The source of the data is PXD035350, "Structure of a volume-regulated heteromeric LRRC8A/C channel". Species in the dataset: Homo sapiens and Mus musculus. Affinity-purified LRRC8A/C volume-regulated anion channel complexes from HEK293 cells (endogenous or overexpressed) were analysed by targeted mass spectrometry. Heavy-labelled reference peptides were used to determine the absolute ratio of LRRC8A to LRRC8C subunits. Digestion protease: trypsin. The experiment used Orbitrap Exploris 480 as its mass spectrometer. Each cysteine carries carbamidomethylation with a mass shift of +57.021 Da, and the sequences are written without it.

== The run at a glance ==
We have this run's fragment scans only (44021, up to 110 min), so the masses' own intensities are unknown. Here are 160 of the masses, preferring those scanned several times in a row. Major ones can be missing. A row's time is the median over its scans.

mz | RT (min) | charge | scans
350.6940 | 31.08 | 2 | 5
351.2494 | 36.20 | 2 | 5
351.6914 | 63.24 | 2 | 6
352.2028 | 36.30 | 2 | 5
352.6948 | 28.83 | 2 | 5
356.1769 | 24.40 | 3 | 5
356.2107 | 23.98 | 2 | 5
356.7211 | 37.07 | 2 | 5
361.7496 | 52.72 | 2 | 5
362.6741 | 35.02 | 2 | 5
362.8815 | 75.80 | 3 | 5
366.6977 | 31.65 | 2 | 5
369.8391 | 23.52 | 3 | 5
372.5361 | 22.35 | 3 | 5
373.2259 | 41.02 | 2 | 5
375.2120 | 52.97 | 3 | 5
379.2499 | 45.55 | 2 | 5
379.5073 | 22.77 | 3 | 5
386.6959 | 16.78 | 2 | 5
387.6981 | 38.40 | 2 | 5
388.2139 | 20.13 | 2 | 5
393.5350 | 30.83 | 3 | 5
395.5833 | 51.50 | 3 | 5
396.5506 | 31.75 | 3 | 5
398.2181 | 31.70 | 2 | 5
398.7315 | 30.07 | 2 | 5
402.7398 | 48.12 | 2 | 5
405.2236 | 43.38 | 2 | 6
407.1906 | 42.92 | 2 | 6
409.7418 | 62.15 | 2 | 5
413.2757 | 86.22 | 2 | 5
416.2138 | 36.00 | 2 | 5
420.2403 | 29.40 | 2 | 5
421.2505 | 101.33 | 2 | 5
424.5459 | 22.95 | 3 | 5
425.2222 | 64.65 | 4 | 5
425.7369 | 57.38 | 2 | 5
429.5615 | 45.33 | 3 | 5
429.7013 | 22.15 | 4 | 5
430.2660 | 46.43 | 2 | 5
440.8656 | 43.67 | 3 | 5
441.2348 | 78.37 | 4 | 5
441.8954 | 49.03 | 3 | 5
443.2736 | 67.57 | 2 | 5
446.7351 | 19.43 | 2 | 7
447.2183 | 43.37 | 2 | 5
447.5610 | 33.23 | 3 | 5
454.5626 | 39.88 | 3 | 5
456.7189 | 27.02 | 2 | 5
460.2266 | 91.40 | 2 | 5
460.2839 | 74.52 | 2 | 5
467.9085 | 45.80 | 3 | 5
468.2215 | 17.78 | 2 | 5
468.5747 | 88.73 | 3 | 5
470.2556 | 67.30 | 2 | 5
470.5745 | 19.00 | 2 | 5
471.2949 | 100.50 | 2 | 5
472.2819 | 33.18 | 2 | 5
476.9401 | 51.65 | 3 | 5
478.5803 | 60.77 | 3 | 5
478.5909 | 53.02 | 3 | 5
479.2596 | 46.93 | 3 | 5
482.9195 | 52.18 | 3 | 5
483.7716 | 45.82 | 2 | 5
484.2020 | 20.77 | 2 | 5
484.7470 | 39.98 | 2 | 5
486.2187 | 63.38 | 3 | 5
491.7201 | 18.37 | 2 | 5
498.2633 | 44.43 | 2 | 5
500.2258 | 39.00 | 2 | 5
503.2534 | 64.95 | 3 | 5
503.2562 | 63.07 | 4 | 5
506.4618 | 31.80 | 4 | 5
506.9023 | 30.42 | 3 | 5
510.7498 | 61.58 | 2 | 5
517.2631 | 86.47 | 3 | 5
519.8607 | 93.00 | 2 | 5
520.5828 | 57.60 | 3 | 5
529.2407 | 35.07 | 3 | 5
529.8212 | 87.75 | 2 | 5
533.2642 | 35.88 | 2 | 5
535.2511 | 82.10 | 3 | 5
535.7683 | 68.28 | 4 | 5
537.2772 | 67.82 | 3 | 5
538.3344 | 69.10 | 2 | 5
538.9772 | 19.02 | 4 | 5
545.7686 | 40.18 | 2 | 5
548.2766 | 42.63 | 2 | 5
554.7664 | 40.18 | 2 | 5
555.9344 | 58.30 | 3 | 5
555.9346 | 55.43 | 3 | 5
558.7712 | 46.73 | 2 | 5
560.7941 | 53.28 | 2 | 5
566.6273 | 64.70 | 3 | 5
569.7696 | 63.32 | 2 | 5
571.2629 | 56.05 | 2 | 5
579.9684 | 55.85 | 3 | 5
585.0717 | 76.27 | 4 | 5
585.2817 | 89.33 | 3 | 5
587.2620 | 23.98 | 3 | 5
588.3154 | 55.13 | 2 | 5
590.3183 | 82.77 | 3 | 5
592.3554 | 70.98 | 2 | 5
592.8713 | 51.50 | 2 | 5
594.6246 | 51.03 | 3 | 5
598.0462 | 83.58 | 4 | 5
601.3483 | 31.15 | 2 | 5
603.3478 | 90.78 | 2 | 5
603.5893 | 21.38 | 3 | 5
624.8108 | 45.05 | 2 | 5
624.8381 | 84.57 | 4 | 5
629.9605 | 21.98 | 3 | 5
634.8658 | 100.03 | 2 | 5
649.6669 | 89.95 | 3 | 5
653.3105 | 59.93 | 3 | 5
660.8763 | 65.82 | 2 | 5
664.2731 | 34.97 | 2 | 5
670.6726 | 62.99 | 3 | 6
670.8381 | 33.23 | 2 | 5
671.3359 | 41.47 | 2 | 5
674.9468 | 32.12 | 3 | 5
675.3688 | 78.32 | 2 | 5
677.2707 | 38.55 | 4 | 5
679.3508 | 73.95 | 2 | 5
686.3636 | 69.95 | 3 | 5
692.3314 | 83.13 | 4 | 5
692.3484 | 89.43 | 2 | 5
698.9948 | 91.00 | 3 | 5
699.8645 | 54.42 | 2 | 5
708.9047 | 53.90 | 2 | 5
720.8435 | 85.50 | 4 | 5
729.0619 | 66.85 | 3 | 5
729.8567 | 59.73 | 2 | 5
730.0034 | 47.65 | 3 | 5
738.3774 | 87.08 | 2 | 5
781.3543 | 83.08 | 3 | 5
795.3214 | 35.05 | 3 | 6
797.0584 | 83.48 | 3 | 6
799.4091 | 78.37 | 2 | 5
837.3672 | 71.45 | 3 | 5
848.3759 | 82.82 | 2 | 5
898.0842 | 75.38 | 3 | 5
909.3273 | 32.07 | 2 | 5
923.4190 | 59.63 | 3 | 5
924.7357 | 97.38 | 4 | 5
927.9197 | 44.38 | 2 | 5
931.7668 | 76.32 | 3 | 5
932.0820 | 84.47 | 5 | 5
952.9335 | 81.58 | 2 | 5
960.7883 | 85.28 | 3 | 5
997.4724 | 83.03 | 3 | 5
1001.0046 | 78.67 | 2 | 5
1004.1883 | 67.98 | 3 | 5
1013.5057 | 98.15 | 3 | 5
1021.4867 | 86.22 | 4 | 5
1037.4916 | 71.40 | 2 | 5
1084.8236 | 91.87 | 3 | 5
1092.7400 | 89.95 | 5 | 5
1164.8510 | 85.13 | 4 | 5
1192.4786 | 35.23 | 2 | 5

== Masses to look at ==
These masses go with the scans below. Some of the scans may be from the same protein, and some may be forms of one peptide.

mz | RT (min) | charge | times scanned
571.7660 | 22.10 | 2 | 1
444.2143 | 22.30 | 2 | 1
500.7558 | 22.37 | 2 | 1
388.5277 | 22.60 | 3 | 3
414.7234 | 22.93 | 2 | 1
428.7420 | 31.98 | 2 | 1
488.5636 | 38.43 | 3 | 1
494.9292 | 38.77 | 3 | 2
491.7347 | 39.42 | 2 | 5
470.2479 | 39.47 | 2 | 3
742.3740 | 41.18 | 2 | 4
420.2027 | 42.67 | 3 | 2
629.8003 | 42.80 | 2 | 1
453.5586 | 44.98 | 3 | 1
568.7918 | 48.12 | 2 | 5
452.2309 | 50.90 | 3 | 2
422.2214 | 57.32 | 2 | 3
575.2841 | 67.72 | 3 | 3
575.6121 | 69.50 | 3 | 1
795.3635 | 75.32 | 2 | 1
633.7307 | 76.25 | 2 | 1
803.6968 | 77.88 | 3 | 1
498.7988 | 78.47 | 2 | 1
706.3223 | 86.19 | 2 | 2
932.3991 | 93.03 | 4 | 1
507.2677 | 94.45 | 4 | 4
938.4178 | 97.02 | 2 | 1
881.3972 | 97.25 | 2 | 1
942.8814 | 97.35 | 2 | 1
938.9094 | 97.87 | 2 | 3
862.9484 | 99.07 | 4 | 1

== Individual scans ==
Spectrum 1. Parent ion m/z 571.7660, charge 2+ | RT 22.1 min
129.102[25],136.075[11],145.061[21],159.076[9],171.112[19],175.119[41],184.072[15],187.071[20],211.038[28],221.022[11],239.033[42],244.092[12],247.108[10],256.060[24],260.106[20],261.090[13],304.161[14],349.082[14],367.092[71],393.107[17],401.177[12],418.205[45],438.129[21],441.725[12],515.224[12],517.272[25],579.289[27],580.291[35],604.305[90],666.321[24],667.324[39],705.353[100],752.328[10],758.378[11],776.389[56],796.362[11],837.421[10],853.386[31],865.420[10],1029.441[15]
Match: LGEENKGHQM, 70%; else none of these, 30%
Source protein: Calcium homeostasis endoplasmic reticulum protein (CHERP, Q8IWX8), if the peptide is right
Fragment annotation: 260.106 is y2-H2O; 171.112 is b2; 1029.441 is y9; 261.090 is y2-NH3; 515.224 is y9(2+); 837.421 is a8; 865.420 is b8

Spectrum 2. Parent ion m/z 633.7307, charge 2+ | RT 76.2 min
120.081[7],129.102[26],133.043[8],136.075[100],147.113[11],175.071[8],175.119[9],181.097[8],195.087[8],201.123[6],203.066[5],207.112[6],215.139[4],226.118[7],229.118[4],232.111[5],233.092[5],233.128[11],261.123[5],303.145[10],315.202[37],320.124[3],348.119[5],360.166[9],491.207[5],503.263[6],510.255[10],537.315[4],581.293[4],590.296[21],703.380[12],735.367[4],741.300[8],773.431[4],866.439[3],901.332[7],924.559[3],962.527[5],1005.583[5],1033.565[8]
Match: DSYCSYMGHF, 95%
Source protein: Splicing factor 3B subunit 5 (SF3B5, Q9BWJ5)
Fragment annotation: 136.075 is imm Y; 303.145 is y2; 360.166 is y3; 175.071 is a2; 133.043 is imm C(cam); 741.300 is y6; 120.081 is imm F; 901.332 is y7; 203.066 is b2; 491.207 is y4; 348.119 is b3-H2O

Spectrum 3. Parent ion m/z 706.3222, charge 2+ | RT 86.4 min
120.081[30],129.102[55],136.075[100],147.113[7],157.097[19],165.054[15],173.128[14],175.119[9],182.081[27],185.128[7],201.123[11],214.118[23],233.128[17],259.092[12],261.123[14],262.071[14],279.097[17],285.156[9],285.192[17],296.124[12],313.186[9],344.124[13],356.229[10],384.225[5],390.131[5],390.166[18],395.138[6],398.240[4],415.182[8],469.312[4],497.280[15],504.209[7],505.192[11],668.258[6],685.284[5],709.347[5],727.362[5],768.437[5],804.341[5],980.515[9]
Match: GVGVALDDPYENY, 99%
Source protein: Calcium homeostasis endoplasmic reticulum protein (CHERP, Q8IWX8)
Fragment annotation: 136.075 is imm Y; 129.102 is a2; 182.081 is y1; 214.118 is b3; 157.097 is b2; 390.166 is internal-PYE; 233.128 is internal-PY-CO; 279.097 is y2-NH3; 285.192 is a4; 261.123 is internal-PY; 296.124 is y2; 505.192 is internal-DPYE; 356.229 is a5; 313.186 is b4; 415.182 is internal-ALDD; 504.209 is internal-PYEN; 185.128 is internal-AL; 668.258 is y5-NH3; 727.362 is b8; 384.225 is b5; 685.284 is y5; 709.347 is b8-H2O

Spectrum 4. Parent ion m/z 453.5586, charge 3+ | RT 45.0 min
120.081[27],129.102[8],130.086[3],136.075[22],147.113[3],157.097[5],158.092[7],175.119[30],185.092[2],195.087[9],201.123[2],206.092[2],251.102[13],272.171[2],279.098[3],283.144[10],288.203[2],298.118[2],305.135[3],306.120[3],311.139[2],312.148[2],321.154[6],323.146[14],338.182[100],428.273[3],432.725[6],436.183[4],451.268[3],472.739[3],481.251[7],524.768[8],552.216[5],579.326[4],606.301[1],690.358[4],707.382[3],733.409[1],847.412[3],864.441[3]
Match: FYSPPSHDRPR, 99%
Source protein: Calcium homeostasis endoplasmic reticulum protein (CHERP, Q8IWX8)
Fragment annotation: 175.119 is y1; 120.081 is imm F; 136.075 is imm Y; 283.144 is a2; 524.768 is y9(2+); 481.251 is y8(2+); 158.092 is y1-NH3; 432.725 is y7(2+); 428.273 is y3; 864.441 is y7; 472.739 is y8-NH3(2+); 847.412 is y7-NH3; 272.171 is y2; 311.139 is b2; 606.301 is y10(2+)

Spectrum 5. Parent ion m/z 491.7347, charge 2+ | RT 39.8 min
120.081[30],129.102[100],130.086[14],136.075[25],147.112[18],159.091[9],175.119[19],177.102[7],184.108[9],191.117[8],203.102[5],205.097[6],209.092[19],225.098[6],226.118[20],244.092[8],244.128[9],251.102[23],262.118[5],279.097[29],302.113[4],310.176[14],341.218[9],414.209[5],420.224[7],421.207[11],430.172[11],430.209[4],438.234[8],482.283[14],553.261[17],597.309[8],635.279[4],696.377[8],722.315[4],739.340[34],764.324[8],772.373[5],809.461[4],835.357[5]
Match: DKWDQYK, 99%
Source protein: Calcium homeostasis endoplasmic reticulum protein (CHERP, Q8IWX8)
Fragment annotation: 129.102 is y1-H2O; 739.340 is y5; 136.075 is imm Y; 226.118 is b2-H2O; 147.112 is y1; 553.261 is y4; 130.086 is y1-NH3; 310.176 is y2; 430.172 is internal-WDQ; 421.207 is y3-NH3; 159.091 is imm W; 244.128 is b2; 438.234 is y3; 420.224 is y3-H2O; 722.315 is y5-NH3; 430.209 is b3

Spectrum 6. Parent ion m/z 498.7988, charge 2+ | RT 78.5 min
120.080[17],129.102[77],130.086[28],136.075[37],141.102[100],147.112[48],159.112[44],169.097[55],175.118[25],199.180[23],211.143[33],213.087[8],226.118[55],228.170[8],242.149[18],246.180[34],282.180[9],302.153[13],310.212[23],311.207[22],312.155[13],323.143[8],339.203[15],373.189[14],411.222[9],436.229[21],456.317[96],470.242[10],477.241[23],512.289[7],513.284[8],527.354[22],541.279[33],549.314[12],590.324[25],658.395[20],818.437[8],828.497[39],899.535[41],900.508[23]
Match: PAGLMAPLVK, 99%
Source protein: Calcium homeostasis endoplasmic reticulum protein (CHERP, Q8IWX8)
Fragment annotation: 141.102 is a2; 456.317 is y4; 129.102 is y1-H2O; 169.097 is b2; 226.118 is b3; 147.112 is y1; 899.535 is y9; 828.497 is y8; 246.180 is y2; 211.143 is internal-PL; 541.279 is b6; 130.086 is y1-NH3; 310.212 is internal-PLV; 527.354 is y5; 311.207 is a4; 658.395 is y6; 242.149 is internal-AGL; 339.203 is b4; 373.189 is internal-AGLM; 302.153 is internal-GLM; 470.242 is b5; 282.180 is internal-APL; 513.284 is a6; 228.170 is y2-H2O

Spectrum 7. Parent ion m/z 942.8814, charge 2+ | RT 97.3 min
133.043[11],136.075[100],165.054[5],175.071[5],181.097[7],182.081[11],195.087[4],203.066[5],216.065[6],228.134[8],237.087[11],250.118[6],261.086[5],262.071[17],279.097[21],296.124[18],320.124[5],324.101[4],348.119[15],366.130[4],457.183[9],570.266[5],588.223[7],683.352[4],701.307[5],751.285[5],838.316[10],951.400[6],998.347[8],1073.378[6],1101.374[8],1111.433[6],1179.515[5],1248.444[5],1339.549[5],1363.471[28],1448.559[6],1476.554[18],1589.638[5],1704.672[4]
Match: DSYCSYMGHFDLLNY, 99%
Source protein: Splicing factor 3B subunit 5 (SF3B5, Q9BWJ5)
Fragment annotation: 136.075 is imm Y; 1363.471 is b11; 279.097 is y2-NH3; 296.124 is y2; 1476.554 is b12; 348.119 is b3-H2O; 182.081 is y1; 133.043 is imm C(cam); 457.183 is internal-GHFD; 228.134 is internal-LN; 1101.374 is b9; 1448.559 is a12; 1073.378 is a9; 1248.444 is b10; 203.066 is b2; 1589.638 is b13; 175.071 is a2; 195.087 is internal-GH; 366.130 is b3; 324.101 is internal-YC

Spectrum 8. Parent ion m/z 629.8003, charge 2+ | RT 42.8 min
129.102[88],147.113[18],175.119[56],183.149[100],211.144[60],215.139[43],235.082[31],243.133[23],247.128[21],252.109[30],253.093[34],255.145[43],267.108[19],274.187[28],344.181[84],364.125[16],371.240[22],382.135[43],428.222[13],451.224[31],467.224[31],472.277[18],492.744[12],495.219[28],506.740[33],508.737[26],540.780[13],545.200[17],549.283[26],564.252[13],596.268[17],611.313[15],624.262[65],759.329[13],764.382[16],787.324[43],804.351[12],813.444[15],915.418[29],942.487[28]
Match: LEDHEYKPLD, 99%
Source protein: Calcium homeostasis endoplasmic reticulum protein (CHERP, Q8IWX8)
Fragment annotation: 344.181 is y3; 624.262 is b5; 382.135 is internal-EDH; 215.139 is a2; 787.324 is b6; 506.740 is b8(2+); 467.224 is a4; 451.224 is y7(2+); 915.418 is b7; 495.219 is b4; 508.737 is y8(2+); 243.133 is b2; 247.128 is y2; 472.277 is y4; 545.200 is internal-DHEY; 596.268 is a5; 764.382 is y6; 364.125 is internal-EDH-H2O; 564.252 is y9-H2O(2+); 759.329 is a6

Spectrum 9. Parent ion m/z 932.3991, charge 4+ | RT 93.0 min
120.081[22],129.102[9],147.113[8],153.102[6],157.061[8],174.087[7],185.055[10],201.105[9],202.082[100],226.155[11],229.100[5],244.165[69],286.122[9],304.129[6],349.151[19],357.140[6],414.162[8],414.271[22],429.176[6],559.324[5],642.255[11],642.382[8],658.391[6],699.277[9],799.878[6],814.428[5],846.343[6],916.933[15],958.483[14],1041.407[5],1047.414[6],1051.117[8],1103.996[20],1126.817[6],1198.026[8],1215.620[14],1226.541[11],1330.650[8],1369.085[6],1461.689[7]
Match: SNFPMGPGSDGPMGGMGGMEPHHMN(deam)GSLGSGDIDGLPK, 90%
Source protein: Single-stranded DNA-binding protein 3 (SSBP3, Q9BWW4)
Fragment annotation: 202.082 is b2; 244.165 is y2; 120.081 is imm F; 414.271 is y4; 1103.996 is y22(2+); 349.151 is b3; 916.933 is y18(2+); 958.483 is y10; 1215.620 is y13; 226.155 is y2-H2O; 1226.541 is y25(2+); 185.055 is b2-NH3; 129.102 is y1-H2O; 286.122 is internal-PMG; 201.105 is internal-PM-CO; 1330.650 is y14; 642.382 is y6; 1198.026 is y24(2+); 147.113 is y1; 414.162 is internal-PGSDG; 174.087 is a2; 1461.689 is y15; 1047.414 is b11; 799.878 is y16(2+); 1369.085 is y28(2+); 429.176 is b4-NH3; 357.140 is internal-PGSD; 1126.817 is y35(3+); 814.428 is y8; 229.100 is internal-PM

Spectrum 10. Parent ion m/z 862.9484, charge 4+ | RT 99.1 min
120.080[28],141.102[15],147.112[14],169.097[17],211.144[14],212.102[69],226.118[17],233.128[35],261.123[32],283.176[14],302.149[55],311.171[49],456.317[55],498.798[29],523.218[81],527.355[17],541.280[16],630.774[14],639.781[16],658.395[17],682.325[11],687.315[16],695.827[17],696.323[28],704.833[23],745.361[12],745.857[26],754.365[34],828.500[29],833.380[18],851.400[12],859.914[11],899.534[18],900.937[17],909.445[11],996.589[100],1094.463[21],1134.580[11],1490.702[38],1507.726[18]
Against scan 6, the neutral mass is about 2452.18 Da heavier. Shared peaks include that scan's y1, y4, y5, y6, y8 and y9.
Match: QGPPHINHDDPSLVPNVPYFDLPAGLMAPLVK, 90%
Source protein: Calcium homeostasis endoplasmic reticulum protein (CHERP, Q8IWX8)
Fragment annotation: 996.589 is y10; 523.218 is internal-PYFD; 212.102 is internal-PN; 456.317 is y4; 311.171 is internal-VPN; 1490.702 is b14-NH3; 233.128 is internal-PY-CO; 754.365 is b14(2+); 261.123 is internal-PY; 828.500 is y8; 498.798 is y10(2+); 120.080 is imm F; 696.323 is b13-NH3(2+); 745.857 is b14-NH3(2+); 704.833 is b13(2+); 1094.463 is b10-NH3; 1507.726 is b14; 899.534 is y9; 169.097 is internal-PA; 695.827 is b13-H2O(2+); 658.395 is y6; 226.118 is internal-PAG; 900.937 is b17-NH3(2+); 527.355 is y5; 541.280 is internal-PAGLMA; 639.781 is b12-NH3(2+); 141.102 is internal-PA-CO; 147.112 is y1; 211.144 is internal-LP; 851.400 is b16-NH3(2+); 745.361 is b14-H2O(2+); 909.445 is b17(2+); 859.914 is b16(2+)

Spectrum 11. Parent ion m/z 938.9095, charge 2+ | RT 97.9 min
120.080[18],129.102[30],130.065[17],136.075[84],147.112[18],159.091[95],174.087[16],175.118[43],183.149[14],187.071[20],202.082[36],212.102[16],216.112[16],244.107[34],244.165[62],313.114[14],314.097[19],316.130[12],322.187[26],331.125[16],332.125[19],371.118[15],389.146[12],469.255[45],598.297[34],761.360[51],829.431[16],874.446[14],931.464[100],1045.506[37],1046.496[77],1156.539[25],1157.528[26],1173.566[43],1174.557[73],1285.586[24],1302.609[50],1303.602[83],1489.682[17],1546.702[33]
Match: NSEGWEQN(deam)GLYEFFR, 98%
Source protein: Calcium homeostasis endoplasmic reticulum protein (CHERP, Q8IWX8)
Fragment annotation: 931.464 is y7; 159.091 is imm W; 136.075 is imm Y; 1303.602 is y10; 1046.496 is y8; 1174.557 is y9; 761.360 is y5; 469.255 is y3; 175.118 is y1; 202.082 is b2; 598.297 is y4; 244.107 is internal-GW; 1546.702 is y12; 1157.528 is y9-NH3; 322.187 is y2; 1156.539 is y9-H2O; 1285.586 is y10-H2O; 187.071 is internal-EG; 314.097 is b3-NH3; 120.080 is imm F; 1489.682 is y11; 174.087 is a2; 331.125 is b3; 216.112 is internal-GW-CO; 371.118 is b4-NH3; 874.446 is y6; 313.114 is b3-H2O; 316.130 is internal-WE

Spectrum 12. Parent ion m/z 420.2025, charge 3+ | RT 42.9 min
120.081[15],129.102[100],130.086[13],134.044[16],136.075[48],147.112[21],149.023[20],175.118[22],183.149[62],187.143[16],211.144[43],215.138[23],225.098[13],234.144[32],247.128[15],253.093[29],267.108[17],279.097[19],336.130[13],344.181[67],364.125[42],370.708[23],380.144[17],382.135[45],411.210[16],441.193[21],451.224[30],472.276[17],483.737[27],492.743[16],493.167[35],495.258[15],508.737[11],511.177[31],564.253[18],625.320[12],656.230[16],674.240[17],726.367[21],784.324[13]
The same neutral mass as scan 8, at another charge and at about the same time. Recurring here: that scan's y2, y3, y4, y7(2+) and y8(2+).
Match: LEDHEYKPLD, 99%
Source protein: Calcium homeostasis endoplasmic reticulum protein (CHERP, Q8IWX8)
Fragment annotation: 344.181 is y3; 136.075 is imm Y; 382.135 is internal-EDH; 364.125 is internal-EDH-H2O; 511.177 is internal-EDHE; 451.224 is y7(2+); 215.138 is a2; 564.253 is y9-H2O(2+); 472.276 is y4; 134.044 is y1; 247.128 is y2; 508.737 is y8(2+)

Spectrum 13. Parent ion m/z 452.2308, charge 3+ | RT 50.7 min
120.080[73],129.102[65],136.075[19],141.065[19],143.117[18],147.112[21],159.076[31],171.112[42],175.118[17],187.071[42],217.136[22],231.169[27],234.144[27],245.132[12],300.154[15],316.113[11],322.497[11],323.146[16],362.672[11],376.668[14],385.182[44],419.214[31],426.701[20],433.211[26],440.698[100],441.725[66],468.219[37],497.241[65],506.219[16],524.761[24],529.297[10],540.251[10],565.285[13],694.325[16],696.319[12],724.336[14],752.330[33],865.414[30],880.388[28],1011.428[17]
Match: LGEENKGHQMLV, 80%; else none of these, 20%
Source protein: Calcium homeostasis endoplasmic reticulum protein (CHERP, Q8IWX8), if the peptide is right
Fragment annotation: 497.241 is b9(2+); 171.112 is b2; 865.414 is b8; 231.169 is y2; 433.211 is b8(2+); 143.117 is a2; 300.154 is b3

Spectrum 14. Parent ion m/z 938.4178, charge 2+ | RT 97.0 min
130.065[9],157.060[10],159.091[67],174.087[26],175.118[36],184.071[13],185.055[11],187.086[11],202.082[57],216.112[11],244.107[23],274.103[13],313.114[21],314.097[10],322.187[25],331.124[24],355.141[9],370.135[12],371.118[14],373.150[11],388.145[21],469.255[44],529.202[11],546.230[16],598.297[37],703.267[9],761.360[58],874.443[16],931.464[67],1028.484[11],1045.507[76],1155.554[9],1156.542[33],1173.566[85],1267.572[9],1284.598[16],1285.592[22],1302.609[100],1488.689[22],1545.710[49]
Against scan 11, this peptide measures about 0.98 Da lighter. Shared peaks include scan 11's b3, y1, y2, y3, y4, y5, y6 and y7. Shifted by that mass: that scan's y8 to 1045.507, y9 to 1173.566, y10 to 1302.609, y11 to 1488.689, y12 to 1545.710.
Match: NSEGWEQNGLYEFFR, 99%
Source protein: Calcium homeostasis endoplasmic reticulum protein (CHERP, Q8IWX8)
Fragment annotation: 1302.609 is y10; 1173.566 is y9; 1045.507 is y8; 931.464 is y7; 159.091 is imm W; 761.360 is y5; 202.082 is b2; 1545.710 is y12; 469.255 is y3; 598.297 is y4; 175.118 is y1; 1156.542 is y9-NH3; 174.087 is a2; 322.187 is y2; 331.124 is b3; 244.107 is internal-GW; 1488.689 is y11; 1285.592 is y10-NH3; 313.114 is b3-H2O; 388.145 is b4; 874.443 is y6; 1284.598 is y10-H2O; 371.118 is b4-NH3; 184.071 is b2-H2O; 274.103 is internal-SEG; 370.135 is b4-H2O; 216.112 is internal-GW-CO; 185.055 is b2-NH3; 373.150 is internal-EGW; 1028.484 is y8-NH3; 314.097 is b3-NH3; 1155.554 is y9-H2O; 703.267 is b6; 355.141 is internal-EGW-H2O

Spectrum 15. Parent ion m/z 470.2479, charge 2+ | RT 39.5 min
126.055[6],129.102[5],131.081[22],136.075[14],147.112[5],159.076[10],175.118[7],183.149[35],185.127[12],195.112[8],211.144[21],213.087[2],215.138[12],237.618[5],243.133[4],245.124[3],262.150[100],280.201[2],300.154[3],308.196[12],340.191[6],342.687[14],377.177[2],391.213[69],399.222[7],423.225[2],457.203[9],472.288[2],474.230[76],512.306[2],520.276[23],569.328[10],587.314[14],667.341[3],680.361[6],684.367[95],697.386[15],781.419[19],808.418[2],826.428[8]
Match: SAPPIPDSR, 99%
Source protein: Calcium homeostasis endoplasmic reticulum protein (CHERP, Q8IWX8)
Fragment annotation: 262.150 is y2; 684.367 is y6; 474.230 is y4; 391.213 is y7(2+); 183.149 is internal-PI-CO; 520.276 is internal-PPIPD; 131.081 is a2; 211.144 is internal-PI; 781.419 is y7; 342.687 is y6(2+); 587.314 is y5; 308.196 is internal-PPI; 159.076 is b2; 457.203 is y4-NH3; 195.112 is internal-PP; 175.118 is y1; 237.618 is y4(2+); 245.124 is y2-NH3; 667.341 is y6-NH3; 423.225 is internal-PIPD; 377.177 is y3; 213.087 is internal-PD

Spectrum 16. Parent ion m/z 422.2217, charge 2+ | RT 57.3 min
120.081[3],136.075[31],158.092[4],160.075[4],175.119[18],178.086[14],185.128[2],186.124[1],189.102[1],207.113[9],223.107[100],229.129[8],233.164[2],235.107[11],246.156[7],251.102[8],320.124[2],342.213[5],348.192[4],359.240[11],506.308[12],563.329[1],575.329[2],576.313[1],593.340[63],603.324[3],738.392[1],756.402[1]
Match: SYSFIAR, 99%
Source protein: Calcium homeostasis endoplasmic reticulum protein (CHERP, Q8IWX8)
Fragment annotation: 223.107 is a2; 593.340 is y5; 136.075 is imm Y; 175.119 is y1; 506.308 is y4; 359.240 is y3; 235.107 is internal-SF; 207.113 is internal-SF-CO; 251.102 is b2; 229.129 is y2-NH3; 246.156 is y2; 342.213 is y3-NH3; 348.192 is internal-SFI; 158.092 is y1-NH3; 120.081 is imm F; 320.124 is b3-H2O; 185.128 is internal-IA; 575.329 is y5-H2O; 576.313 is y5-NH3; 756.402 is y6; 738.392 is y6-H2O

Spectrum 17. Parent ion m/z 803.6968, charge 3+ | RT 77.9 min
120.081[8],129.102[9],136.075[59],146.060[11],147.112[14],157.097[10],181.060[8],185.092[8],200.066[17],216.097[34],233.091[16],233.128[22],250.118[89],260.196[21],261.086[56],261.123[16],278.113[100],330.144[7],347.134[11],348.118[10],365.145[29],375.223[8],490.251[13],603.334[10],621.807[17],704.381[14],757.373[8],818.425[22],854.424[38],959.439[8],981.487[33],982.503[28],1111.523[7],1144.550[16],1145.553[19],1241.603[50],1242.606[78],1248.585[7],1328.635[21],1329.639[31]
Match: SQFEGPWNSQHEQPPWGGGQR, 90%
Source protein: Calcium homeostasis endoplasmic reticulum protein (CHERP, Q8IWX8)
Fragment annotation: 854.424 is y8; 216.097 is b2; 120.081 is imm F; 959.439 is y17(2+); 757.373 is y7; 1248.585 is y11; 1111.523 is y10

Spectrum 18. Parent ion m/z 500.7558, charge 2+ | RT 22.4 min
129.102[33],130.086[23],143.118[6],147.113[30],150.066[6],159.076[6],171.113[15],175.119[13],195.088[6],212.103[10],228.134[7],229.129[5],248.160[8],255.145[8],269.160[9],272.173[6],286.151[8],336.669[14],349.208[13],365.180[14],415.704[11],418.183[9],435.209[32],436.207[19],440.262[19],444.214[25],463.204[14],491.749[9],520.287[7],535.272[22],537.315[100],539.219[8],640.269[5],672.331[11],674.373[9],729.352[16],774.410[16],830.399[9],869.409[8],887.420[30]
Match: IGTGHADTTK, 99%
Source protein: Splicing factor 3B subunit 5 (SF3B5, Q9BWJ5)
Fragment annotation: 129.102 is y1-H2O; 435.209 is y9-H2O(2+); 147.113 is y1; 887.420 is y9; 444.214 is y9(2+); 130.086 is y1-NH3; 535.272 is y5; 729.352 is y7; 171.113 is b2; 336.669 is y6(2+); 365.180 is y7(2+); 349.208 is y3; 415.704 is y8(2+); 672.331 is y6; 491.749 is p-H2O(2+); 830.399 is y8; 869.409 is y9-H2O; 248.160 is y2; 143.118 is a2; 159.076 is internal-GT; 195.088 is internal-GH

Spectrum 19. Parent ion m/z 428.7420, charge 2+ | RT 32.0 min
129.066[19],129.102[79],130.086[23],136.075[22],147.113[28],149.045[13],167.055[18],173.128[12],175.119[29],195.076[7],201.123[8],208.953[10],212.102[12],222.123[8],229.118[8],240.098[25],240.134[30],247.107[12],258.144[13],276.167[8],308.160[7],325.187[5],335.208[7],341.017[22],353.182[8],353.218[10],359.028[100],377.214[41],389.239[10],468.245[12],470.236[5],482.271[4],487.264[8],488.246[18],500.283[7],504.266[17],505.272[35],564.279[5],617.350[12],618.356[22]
Match: (pyro)-QKIDELK, 95%
Source protein: Outer kinetochore KNL1 complex subunit KNL1 (Knl1, Q66JQ7, Mus musculus)
Fragment annotation: 129.102 is y1-H2O; 240.134 is b2; 147.113 is y1; 130.086 is y1-NH3; 504.266 is y4; 468.245 is b4; 617.350 is y5; 353.218 is b3; 389.239 is y3; 222.123 is b2-H2O; 335.208 is b3-H2O

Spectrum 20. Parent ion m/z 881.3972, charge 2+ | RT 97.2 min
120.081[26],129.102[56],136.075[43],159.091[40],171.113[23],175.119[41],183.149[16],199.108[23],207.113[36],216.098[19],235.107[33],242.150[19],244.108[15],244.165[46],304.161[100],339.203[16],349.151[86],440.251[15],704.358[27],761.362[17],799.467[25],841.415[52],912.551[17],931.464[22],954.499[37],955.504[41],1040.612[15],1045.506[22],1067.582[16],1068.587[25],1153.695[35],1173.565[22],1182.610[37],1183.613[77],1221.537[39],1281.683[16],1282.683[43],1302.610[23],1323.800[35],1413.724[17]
Against scan 14, this peptide measures about 114.04 Da lighter. The peaks in common include that scan's y1, y5, y7, y8, y9 and y10.
Match: SEGWEQNGLYEFFR, 90%
Source protein: Calcium homeostasis endoplasmic reticulum protein (CHERP, Q8IWX8)
Fragment annotation: 136.075 is imm Y; 175.119 is y1; 159.091 is imm W; 120.081 is imm F; 1302.610 is y10; 931.464 is y7; 1045.506 is y8; 1173.565 is y9; 761.362 is y5

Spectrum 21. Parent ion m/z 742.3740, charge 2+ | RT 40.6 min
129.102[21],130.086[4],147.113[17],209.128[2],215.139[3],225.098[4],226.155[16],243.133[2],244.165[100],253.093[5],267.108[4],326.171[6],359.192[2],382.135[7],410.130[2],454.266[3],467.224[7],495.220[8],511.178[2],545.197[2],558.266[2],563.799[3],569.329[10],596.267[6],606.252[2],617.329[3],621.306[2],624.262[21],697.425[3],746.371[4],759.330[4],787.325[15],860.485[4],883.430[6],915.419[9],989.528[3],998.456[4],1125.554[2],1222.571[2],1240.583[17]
Against scan 8, this peptide measures about 225.15 Da heavier. The peaks in common include scan 8's b2, b4, b5, b6 and b7. Moved by the same mass, divided by the ion's charge: that scan's y3 to 569.329 (y5 here), y4 to 697.425 (y6 here), y6 to 989.528 (y8 here), y7(2+) to 563.799 (y9(2+) here), y8(2+) to 621.306 (y10(2+) here).
Match: LEDHEYKPLDPK, 99%
Source protein: Calcium homeostasis endoplasmic reticulum protein (CHERP, Q8IWX8)
Fragment annotation: 244.165 is y2; 624.262 is b5; 129.102 is y1-H2O; 147.113 is y1; 1240.583 is b10; 226.155 is y2-H2O; 787.325 is b6; 569.329 is y5; 915.419 is b7; 495.220 is b4; 467.224 is a4; 382.135 is internal-EDH; 326.171 is internal-PLD; 596.267 is a5; 253.093 is internal-DH; 130.086 is y1-NH3; 860.485 is y7; 759.330 is a6; 267.108 is internal-HE; 225.098 is internal-DH-CO; 454.266 is y4-H2O; 989.528 is y8; 215.139 is a2; 563.799 is y9(2+); 697.425 is y6; 243.133 is b2; 545.197 is internal-DHEY; 1222.571 is b10-H2O; 359.192 is y3; 606.252 is b5-H2O; 1125.554 is b9; 621.306 is y10(2+); 511.178 is internal-EDHE; 558.266 is internal-HEYK

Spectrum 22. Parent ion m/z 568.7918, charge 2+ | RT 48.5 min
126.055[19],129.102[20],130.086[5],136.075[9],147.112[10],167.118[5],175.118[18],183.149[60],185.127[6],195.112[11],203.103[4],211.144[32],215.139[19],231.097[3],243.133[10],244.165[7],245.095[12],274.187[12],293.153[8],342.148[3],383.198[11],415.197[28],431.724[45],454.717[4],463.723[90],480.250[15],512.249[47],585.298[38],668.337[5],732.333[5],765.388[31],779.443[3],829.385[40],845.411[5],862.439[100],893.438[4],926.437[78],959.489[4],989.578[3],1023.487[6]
Match: LPPPM(ox)PPSER, 99%
Source protein: Calcium homeostasis endoplasmic reticulum protein (CHERP, Q8IWX8)
Fragment annotation: 862.439 is y8-CH4SO; 463.723 is y8(2+); 926.437 is y8; 183.149 is a2; 512.249 is y9(2+); 431.724 is y8-CH4SO(2+); 829.385 is y7; 585.298 is y5; 211.144 is b2; 765.388 is y7-CH4SO; 415.197 is y7(2+); 175.118 is y1; 480.250 is y9-CH4SO(2+); 245.095 is internal-PM(ox); 195.112 is internal-PP; 383.198 is y7-CH4SO(2+); 293.153 is y5(2+); 1023.487 is y9; 668.337 is y6-CH4SO; 167.118 is internal-PP-CO; 732.333 is y6; 454.717 is y8-H2O(2+); 959.489 is y9-CH4SO; 342.148 is internal-PPM(ox)

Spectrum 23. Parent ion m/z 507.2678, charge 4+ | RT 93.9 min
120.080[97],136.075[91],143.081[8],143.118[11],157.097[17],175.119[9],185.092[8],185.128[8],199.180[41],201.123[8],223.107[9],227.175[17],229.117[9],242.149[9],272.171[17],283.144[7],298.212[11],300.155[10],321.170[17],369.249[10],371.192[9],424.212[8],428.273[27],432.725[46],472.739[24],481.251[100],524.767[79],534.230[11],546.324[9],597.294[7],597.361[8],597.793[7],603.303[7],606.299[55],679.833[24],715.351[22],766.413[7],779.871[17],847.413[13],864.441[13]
Relative to scan 4, this peptide measures about 667.39 Da heavier. Shared peaks include that scan's y1, y2, y3, y7, y7(2+), y8(2+), y9(2+) and y10(2+).
Match: LLAAVEAFYSPPSHDRPR, 99%
Source protein: Calcium homeostasis endoplasmic reticulum protein (CHERP, Q8IWX8)
Fragment annotation: 481.251 is y8(2+); 120.080 is imm F; 136.075 is imm Y; 524.767 is y9(2+); 606.299 is y10(2+); 432.725 is y7(2+); 199.180 is a2; 428.273 is y3; 472.739 is y8-NH3(2+); 679.833 is y11(2+); 715.351 is y12(2+); 157.097 is internal-SP-CO; 272.171 is y2; 779.871 is y13(2+); 321.170 is y8(3+); 227.175 is b2; 847.413 is y7-NH3; 864.441 is y7; 534.230 is internal-PPSHD; 298.212 is b3; 369.249 is b4; 300.155 is internal-AVE; 229.117 is internal-VE; 175.119 is y1; 242.149 is internal-AAV; 371.192 is internal-AAVE; 143.081 is internal-AA; 424.212 is y7-NH3(2+); 185.128 is internal-LA; 185.092 is internal-SP; 201.123 is internal-VE-CO; 597.361 is b6; 597.793 is y10-H2O(2+) 13C; 597.294 is y10-H2O(2+)

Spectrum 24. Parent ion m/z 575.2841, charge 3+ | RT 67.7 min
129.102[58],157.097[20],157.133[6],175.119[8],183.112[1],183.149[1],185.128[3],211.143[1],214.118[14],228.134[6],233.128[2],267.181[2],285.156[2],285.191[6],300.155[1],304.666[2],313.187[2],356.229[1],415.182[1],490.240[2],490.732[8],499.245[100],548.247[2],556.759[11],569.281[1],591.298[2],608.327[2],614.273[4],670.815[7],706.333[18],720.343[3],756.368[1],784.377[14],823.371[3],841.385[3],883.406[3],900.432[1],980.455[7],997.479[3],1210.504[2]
Compared with scan 3, the neutral mass is about 312.20 Da heavier. Shared peaks include scan 3's b2, b3 and b4. Moved by the same mass: scan 3's y2 to 608.327 (y4 here), y5 to 997.479 (y7 here).
Match: GVGVALDDPYENYRR, 99%
Source protein: Calcium homeostasis endoplasmic reticulum protein (CHERP, Q8IWX8)
Fragment annotation: 499.245 is y7(2+); 129.102 is a2; 157.097 is b2; 706.333 is y11(2+); 784.377 is y13(2+); 214.118 is b3; 556.759 is y8(2+); 490.732 is y7-NH3(2+); 175.119 is y1; 670.815 is y10(2+); 980.455 is y7-NH3; 285.191 is a4; 228.134 is internal-GVA; 157.133 is internal-AL-CO; 614.273 is y9(2+); 997.479 is y7; 720.343 is y5-NH3; 823.371 is internal-PYENYR; 185.128 is internal-AL; 883.406 is y6-NH3; 548.247 is y8-NH3(2+); 1210.504 is y9-NH3; 304.666 is y4(2+); 490.240 is y7-H2O(2+); 591.298 is y4-NH3; 313.187 is b4; 608.327 is y4; 415.182 is internal-ALDD; 300.155 is internal-ALD; 569.281 is p-H2O(3+); 900.432 is y6

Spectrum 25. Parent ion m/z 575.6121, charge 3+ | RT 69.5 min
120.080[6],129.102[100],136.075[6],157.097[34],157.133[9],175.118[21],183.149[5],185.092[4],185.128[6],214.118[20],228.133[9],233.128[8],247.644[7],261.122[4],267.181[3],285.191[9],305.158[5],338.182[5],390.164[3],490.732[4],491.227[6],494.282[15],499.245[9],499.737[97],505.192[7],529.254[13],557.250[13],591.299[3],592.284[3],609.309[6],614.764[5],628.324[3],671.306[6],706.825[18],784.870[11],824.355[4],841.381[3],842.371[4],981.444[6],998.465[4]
Relative to scan 24, the neutral mass is about 0.98 Da heavier. Recurring here: scan 24's b2, b3 and y1. Shifted by that mass, divided by the ion's charge: scan 24's y4 to 609.309, y4(2+) to 305.158, y7 to 998.465, y7(2+) to 499.737, y8(2+) to 557.250.
Match: GVGVALDDPYEN(deam)YRR, 99%
Source protein: Calcium homeostasis endoplasmic reticulum protein (CHERP, Q8IWX8)
Fragment annotation: 129.102 is a2; 499.737 is y7(2+); 157.097 is b2; 175.118 is y1; 214.118 is b3; 706.825 is y11(2+); 494.282 is y3; 557.250 is y8(2+); 784.870 is y13(2+); 228.133 is internal-GVA; 157.133 is internal-AL-CO; 233.128 is internal-PY-CO; 247.644 is y3(2+); 505.192 is internal-DPYE; 609.309 is y4; 981.444 is y7-NH3; 185.128 is internal-AL; 491.227 is y7-NH3(2+); 136.075 is imm Y; 671.306 is y10(2+); 305.158 is y4(2+); 614.764 is y9(2+); 261.122 is internal-PY; 998.465 is y7; 824.355 is internal-PYEN(deam)YR; 490.732 is y7-H2O(2+); 390.164 is internal-PYE; 591.299 is y4-H2O; 592.284 is y4-NH3

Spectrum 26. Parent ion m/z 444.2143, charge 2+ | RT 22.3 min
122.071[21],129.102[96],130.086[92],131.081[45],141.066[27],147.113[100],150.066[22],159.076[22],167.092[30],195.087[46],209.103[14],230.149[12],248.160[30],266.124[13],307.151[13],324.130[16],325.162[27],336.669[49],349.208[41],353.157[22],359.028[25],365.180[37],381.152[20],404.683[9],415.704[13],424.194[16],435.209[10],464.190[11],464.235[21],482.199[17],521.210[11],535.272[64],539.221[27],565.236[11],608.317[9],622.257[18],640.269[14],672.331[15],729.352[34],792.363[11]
Against scan 18, this peptide measures about 113.08 Da lighter. The peaks in common include that scan's y2, y3, y5, y6, y6(2+), y7, y7(2+) and y8(2+).
Match: GTGHADTTK, 99%
Source protein: Splicing factor 3B subunit 5 (SF3B5, Q9BWJ5)
Fragment annotation: 147.113 is y1; 129.102 is y1-H2O; 130.086 is y1-NH3; 535.272 is y5; 336.669 is y6(2+); 195.087 is internal-GH; 131.081 is a2; 349.208 is y3; 365.180 is y7(2+); 729.352 is y7; 248.160 is y2; 167.092 is internal-GH-CO; 141.066 is b2-H2O; 325.162 is a4; 539.221 is b6; 159.076 is b2; 353.157 is b4; 464.235 is y4; 381.152 is internal-GHAD; 622.257 is b7-H2O; 324.130 is internal-HAD; 424.194 is b5; 672.331 is y6; 640.269 is b7; 209.103 is internal-HA; 266.124 is internal-GHA; 415.704 is y8(2+); 230.149 is y2-H2O; 521.210 is b6-H2O; 435.209 is p-H2O(2+)

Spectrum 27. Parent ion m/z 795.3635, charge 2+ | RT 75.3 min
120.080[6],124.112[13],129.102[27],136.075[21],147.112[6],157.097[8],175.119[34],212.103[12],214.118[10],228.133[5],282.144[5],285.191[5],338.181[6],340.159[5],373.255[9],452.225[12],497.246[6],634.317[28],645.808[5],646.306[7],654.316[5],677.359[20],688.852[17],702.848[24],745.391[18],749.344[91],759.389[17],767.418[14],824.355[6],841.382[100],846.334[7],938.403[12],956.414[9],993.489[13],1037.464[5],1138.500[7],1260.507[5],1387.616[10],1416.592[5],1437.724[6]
Compared with scan 24, the neutral mass is about 134.12 Da lighter. The peaks in common include that scan's b2, b3 and y1.
Match: GVGVALDDPYENYR with a sodium ion in place of a proton (+21.982 Da) (unlocalised), 90%
Source protein: Calcium homeostasis endoplasmic reticulum protein (CHERP, Q8IWX8)
Fragment annotation: 841.382 is y6; 749.344 is b8; 175.119 is y1; 634.317 is b7; 129.102 is a2; 136.075 is imm Y; 938.403 is y7-H2O; 452.225 is y3; 214.118 is b3; 956.414 is y7; 157.097 is b2; 1138.500 is b11; 338.181 is y2; 824.355 is y6-NH3; 1260.507 is y10-NH3; 1416.592 is y12-NH3; 228.133 is internal-GVA

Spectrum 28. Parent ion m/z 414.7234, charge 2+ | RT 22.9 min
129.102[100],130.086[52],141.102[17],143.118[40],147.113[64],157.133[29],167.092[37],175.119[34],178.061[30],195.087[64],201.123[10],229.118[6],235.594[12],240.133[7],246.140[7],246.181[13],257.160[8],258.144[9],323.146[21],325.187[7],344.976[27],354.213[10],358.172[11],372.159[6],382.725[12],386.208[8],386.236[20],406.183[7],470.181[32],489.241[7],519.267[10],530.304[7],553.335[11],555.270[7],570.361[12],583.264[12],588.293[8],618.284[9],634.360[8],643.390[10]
Match: GHQM(ox)LVK, 99%
Source protein: Calcium homeostasis endoplasmic reticulum protein (CHERP, Q8IWX8)
Fragment annotation: 129.102 is y1-H2O; 147.113 is y1; 195.087 is b2; 130.086 is y1-NH3; 167.092 is a2; 470.181 is b4; 323.146 is b3; 246.181 is y2; 570.361 is y5-CH4SO; 583.264 is b5; 235.594 is b4(2+); 382.725 is p-CH4SO(2+); 354.213 is y6-CH4SO(2+); 519.267 is b5-CH4SO; 634.360 is y5; 386.208 is y6(2+); 555.270 is a5; 406.183 is b4-CH4SO

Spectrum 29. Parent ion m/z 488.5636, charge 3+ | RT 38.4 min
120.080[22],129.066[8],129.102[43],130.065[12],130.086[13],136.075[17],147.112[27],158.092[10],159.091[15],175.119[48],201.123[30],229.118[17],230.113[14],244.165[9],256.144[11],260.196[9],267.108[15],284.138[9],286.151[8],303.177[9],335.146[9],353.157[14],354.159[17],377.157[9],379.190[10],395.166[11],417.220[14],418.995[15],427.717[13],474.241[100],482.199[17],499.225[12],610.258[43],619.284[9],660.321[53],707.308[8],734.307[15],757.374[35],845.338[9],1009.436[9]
Match: SQHEQPPWGGGQR, 99%
Source protein: Calcium homeostasis endoplasmic reticulum protein (CHERP, Q8IWX8)
Fragment annotation: 474.241 is y5; 660.321 is y6; 175.119 is y1; 610.258 is b5; 757.374 is y7; 482.199 is b4; 354.159 is b6(2+); 159.091 is imm W; 267.108 is internal-HE; 417.220 is y4; 353.157 is b3; 427.717 is y8(2+); 395.166 is internal-QHE; 256.144 is internal-PW-CO; 379.190 is y7(2+); 158.092 is y1-NH3; 303.177 is y2; 335.146 is b3-H2O; 377.157 is internal-QHE-H2O; 284.138 is internal-PW; 707.308 is b6; 286.151 is y2-NH3

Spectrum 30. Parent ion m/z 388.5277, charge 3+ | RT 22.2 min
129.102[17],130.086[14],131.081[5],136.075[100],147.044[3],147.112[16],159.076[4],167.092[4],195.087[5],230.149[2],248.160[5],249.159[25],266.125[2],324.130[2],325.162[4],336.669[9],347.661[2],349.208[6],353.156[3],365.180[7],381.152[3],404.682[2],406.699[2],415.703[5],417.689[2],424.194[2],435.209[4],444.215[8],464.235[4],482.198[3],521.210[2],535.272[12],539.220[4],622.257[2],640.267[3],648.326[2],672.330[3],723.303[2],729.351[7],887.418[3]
Compared with scan 18, the neutral mass is about 163.06 Da heavier. Recurring here: that scan's y5, y6, y6(2+), y7, y7(2+), y8(2+), y9 and y9(2+).
Match: YIGTGHADTTK, 99%
Source protein: Splicing factor 3B subunit 5 (SF3B5, Q9BWJ5)
Fragment annotation: 136.075 is imm Y; 249.159 is a2; 129.102 is y1-H2O; 147.112 is y1; 130.086 is y1-NH3; 535.272 is y5; 336.669 is y6(2+); 444.215 is y9(2+); 729.351 is y7; 365.180 is y7(2+); 349.208 is y3; 195.087 is internal-GH; 415.703 is y8(2+); 248.160 is y2; 131.081 is internal-GT-CO; 435.209 is y9-H2O(2+); 464.235 is y4; 167.092 is internal-GH-CO; 159.076 is internal-GT; 672.330 is y6; 381.152 is internal-GHAD; 887.418 is y9; 353.156 is internal-GTGH; 324.130 is internal-HAD; 266.125 is internal-GHA; 230.149 is y2-H2O; 406.699 is y8-H2O(2+)

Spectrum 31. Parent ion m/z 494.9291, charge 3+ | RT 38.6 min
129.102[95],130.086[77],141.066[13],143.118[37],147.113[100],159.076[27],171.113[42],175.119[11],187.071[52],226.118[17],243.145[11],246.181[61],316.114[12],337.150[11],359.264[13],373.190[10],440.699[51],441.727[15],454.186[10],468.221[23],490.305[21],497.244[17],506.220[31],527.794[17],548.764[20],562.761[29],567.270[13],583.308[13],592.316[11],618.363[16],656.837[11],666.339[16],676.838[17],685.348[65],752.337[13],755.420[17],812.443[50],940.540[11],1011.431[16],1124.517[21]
Relative to scan 28, this peptide measures about 654.33 Da heavier. Shared peaks include scan 28's y1 and y2. Shifted by that mass, divided by the ion's charge: scan 28's b4 to 1124.517 (b10 here), b4(2+) to 562.761 (b10(2+) here).
Match: LGEENKGHQMLVK, 99%
Source protein: Calcium homeostasis endoplasmic reticulum protein (CHERP, Q8IWX8)
Fragment annotation: 147.113 is y1; 129.102 is y1-H2O; 130.086 is y1-NH3; 685.348 is y12(2+); 246.181 is y2; 187.071 is internal-GE; 812.443 is y7; 171.113 is b2; 143.118 is a2; 562.761 is b10(2+); 159.076 is internal-GE-CO; 490.305 is y4; 1124.517 is b10; 527.794 is y9(2+); 497.244 is b9(2+); 676.838 is y12-NH3(2+); 755.420 is y6; 618.363 is y5; 583.308 is y10-H2O(2+); 359.264 is y3; 316.114 is internal-GEE; 592.316 is y10(2+); 940.540 is y8; 656.837 is y11(2+); 243.145 is internal-NK; 373.190 is internal-QML; 454.186 is internal-GHQM

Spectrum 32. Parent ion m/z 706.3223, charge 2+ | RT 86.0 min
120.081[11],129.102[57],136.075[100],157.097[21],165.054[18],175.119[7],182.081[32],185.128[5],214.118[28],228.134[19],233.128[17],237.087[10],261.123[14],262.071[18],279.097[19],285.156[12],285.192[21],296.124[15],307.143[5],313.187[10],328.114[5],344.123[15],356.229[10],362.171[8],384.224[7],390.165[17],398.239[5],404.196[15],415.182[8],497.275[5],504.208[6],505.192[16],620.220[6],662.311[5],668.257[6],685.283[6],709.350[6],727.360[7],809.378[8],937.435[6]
Same precursor as scan 3 and at about the same time. The peaks in common include scan 3's b2, b3, b4, b5, b8, y1, y2 and y5.
Match: GVGVALDDPYENY, 99%
Source protein: Calcium homeostasis endoplasmic reticulum protein (CHERP, Q8IWX8)
Fragment annotation: 136.075 is imm Y; 129.102 is a2; 182.081 is y1; 214.118 is b3; 285.192 is a4; 157.097 is b2; 279.097 is y2-NH3; 228.134 is internal-GVA; 390.165 is internal-PYE; 233.128 is internal-PY-CO; 505.192 is internal-DPYE; 296.124 is y2; 261.123 is internal-PY; 313.187 is b4; 356.229 is a5; 415.182 is internal-ALDD; 727.360 is b8; 384.224 is b5; 504.208 is internal-PYEN; 668.257 is y5-NH3; 685.283 is y5; 709.350 is b8-H2O; 185.128 is internal-AL; 328.114 is internal-DDP

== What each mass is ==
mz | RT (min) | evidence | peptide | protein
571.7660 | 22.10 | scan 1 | LGEENKGHQM (uncertain) | CHERP, if the peptide is right
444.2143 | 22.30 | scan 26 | GTGHADTTK | SF3B5
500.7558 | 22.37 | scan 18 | IGTGHADTTK | SF3B5
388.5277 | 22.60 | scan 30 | YIGTGHADTTK | SF3B5
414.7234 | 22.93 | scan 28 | GHQM(ox)LVK | CHERP
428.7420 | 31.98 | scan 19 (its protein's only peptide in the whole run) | (pyro)-QKIDELK | Knl1 (rests on one peptide)
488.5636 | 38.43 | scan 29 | SQHEQPPWGGGQR | CHERP
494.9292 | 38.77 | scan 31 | LGEENKGHQMLVK | CHERP
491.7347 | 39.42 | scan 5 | DKWDQYK | CHERP
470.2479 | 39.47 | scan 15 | SAPPIPDSR | CHERP
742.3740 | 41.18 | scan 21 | LEDHEYKPLDPK | CHERP
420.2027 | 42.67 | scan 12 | LEDHEYKPLD | CHERP
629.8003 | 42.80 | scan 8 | LEDHEYKPLD | CHERP
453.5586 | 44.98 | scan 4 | FYSPPSHDRPR | CHERP
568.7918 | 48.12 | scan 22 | LPPPM(ox)PPSER | CHERP
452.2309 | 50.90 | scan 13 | LGEENKGHQMLV (uncertain) | CHERP, if the peptide is right
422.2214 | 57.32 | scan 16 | SYSFIAR | CHERP
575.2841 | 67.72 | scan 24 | GVGVALDDPYENYRR | CHERP
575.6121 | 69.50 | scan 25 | GVGVALDDPYEN(deam)YRR | CHERP
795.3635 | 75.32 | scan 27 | GVGVALDDPYENYR and a sodium ion in place of a proton (+21.982 Da), position not fixed by the fragments | CHERP
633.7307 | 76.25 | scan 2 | DSYCSYMGHF | SF3B5
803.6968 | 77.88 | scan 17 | SQFEGPWNSQHEQPPWGGGQR | CHERP
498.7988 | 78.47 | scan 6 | PAGLMAPLVK | CHERP
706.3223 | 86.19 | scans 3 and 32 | GVGVALDDPYENY | CHERP
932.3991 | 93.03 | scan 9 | SNFPMGPGSDGPMGGMGGMEPHHMN(deam)GSLGSGDIDGLPK | SSBP3
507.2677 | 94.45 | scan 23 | LLAAVEAFYSPPSHDRPR | CHERP
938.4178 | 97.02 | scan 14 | NSEGWEQNGLYEFFR | CHERP
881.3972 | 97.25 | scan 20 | SEGWEQNGLYEFFR | CHERP
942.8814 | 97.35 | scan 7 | DSYCSYMGHFDLLNY | SF3B5
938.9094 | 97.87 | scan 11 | NSEGWEQN(deam)GLYEFFR | CHERP
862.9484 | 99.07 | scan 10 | QGPPHINHDDPSLVPNVPYFDLPAGLMAPLVK | CHERP

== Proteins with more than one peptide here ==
- Scans 2, 7, 18, 26 and 30: 5 peptides of Splicing factor 3B subunit 5 (SF3B5, Q9BWJ5). These scans cover residues 18-28 and 38-52 of its 86 residues.
- Scans 3, 4, 5, 6, 8, 10, 11, 12, 14, 15, 16, 17, 20, 21, 22, 23, 24, 25, 27, 28, 29, 31 and 32: 19 peptides of Calcium homeostasis endoplasmic reticulum protein (CHERP, Q8IWX8). These scans cover residues 490-510, 629-672, 676-718, 830-851, 878-899 and 902-908 of its 916 residues. Scans 1 and 13 may belong here too.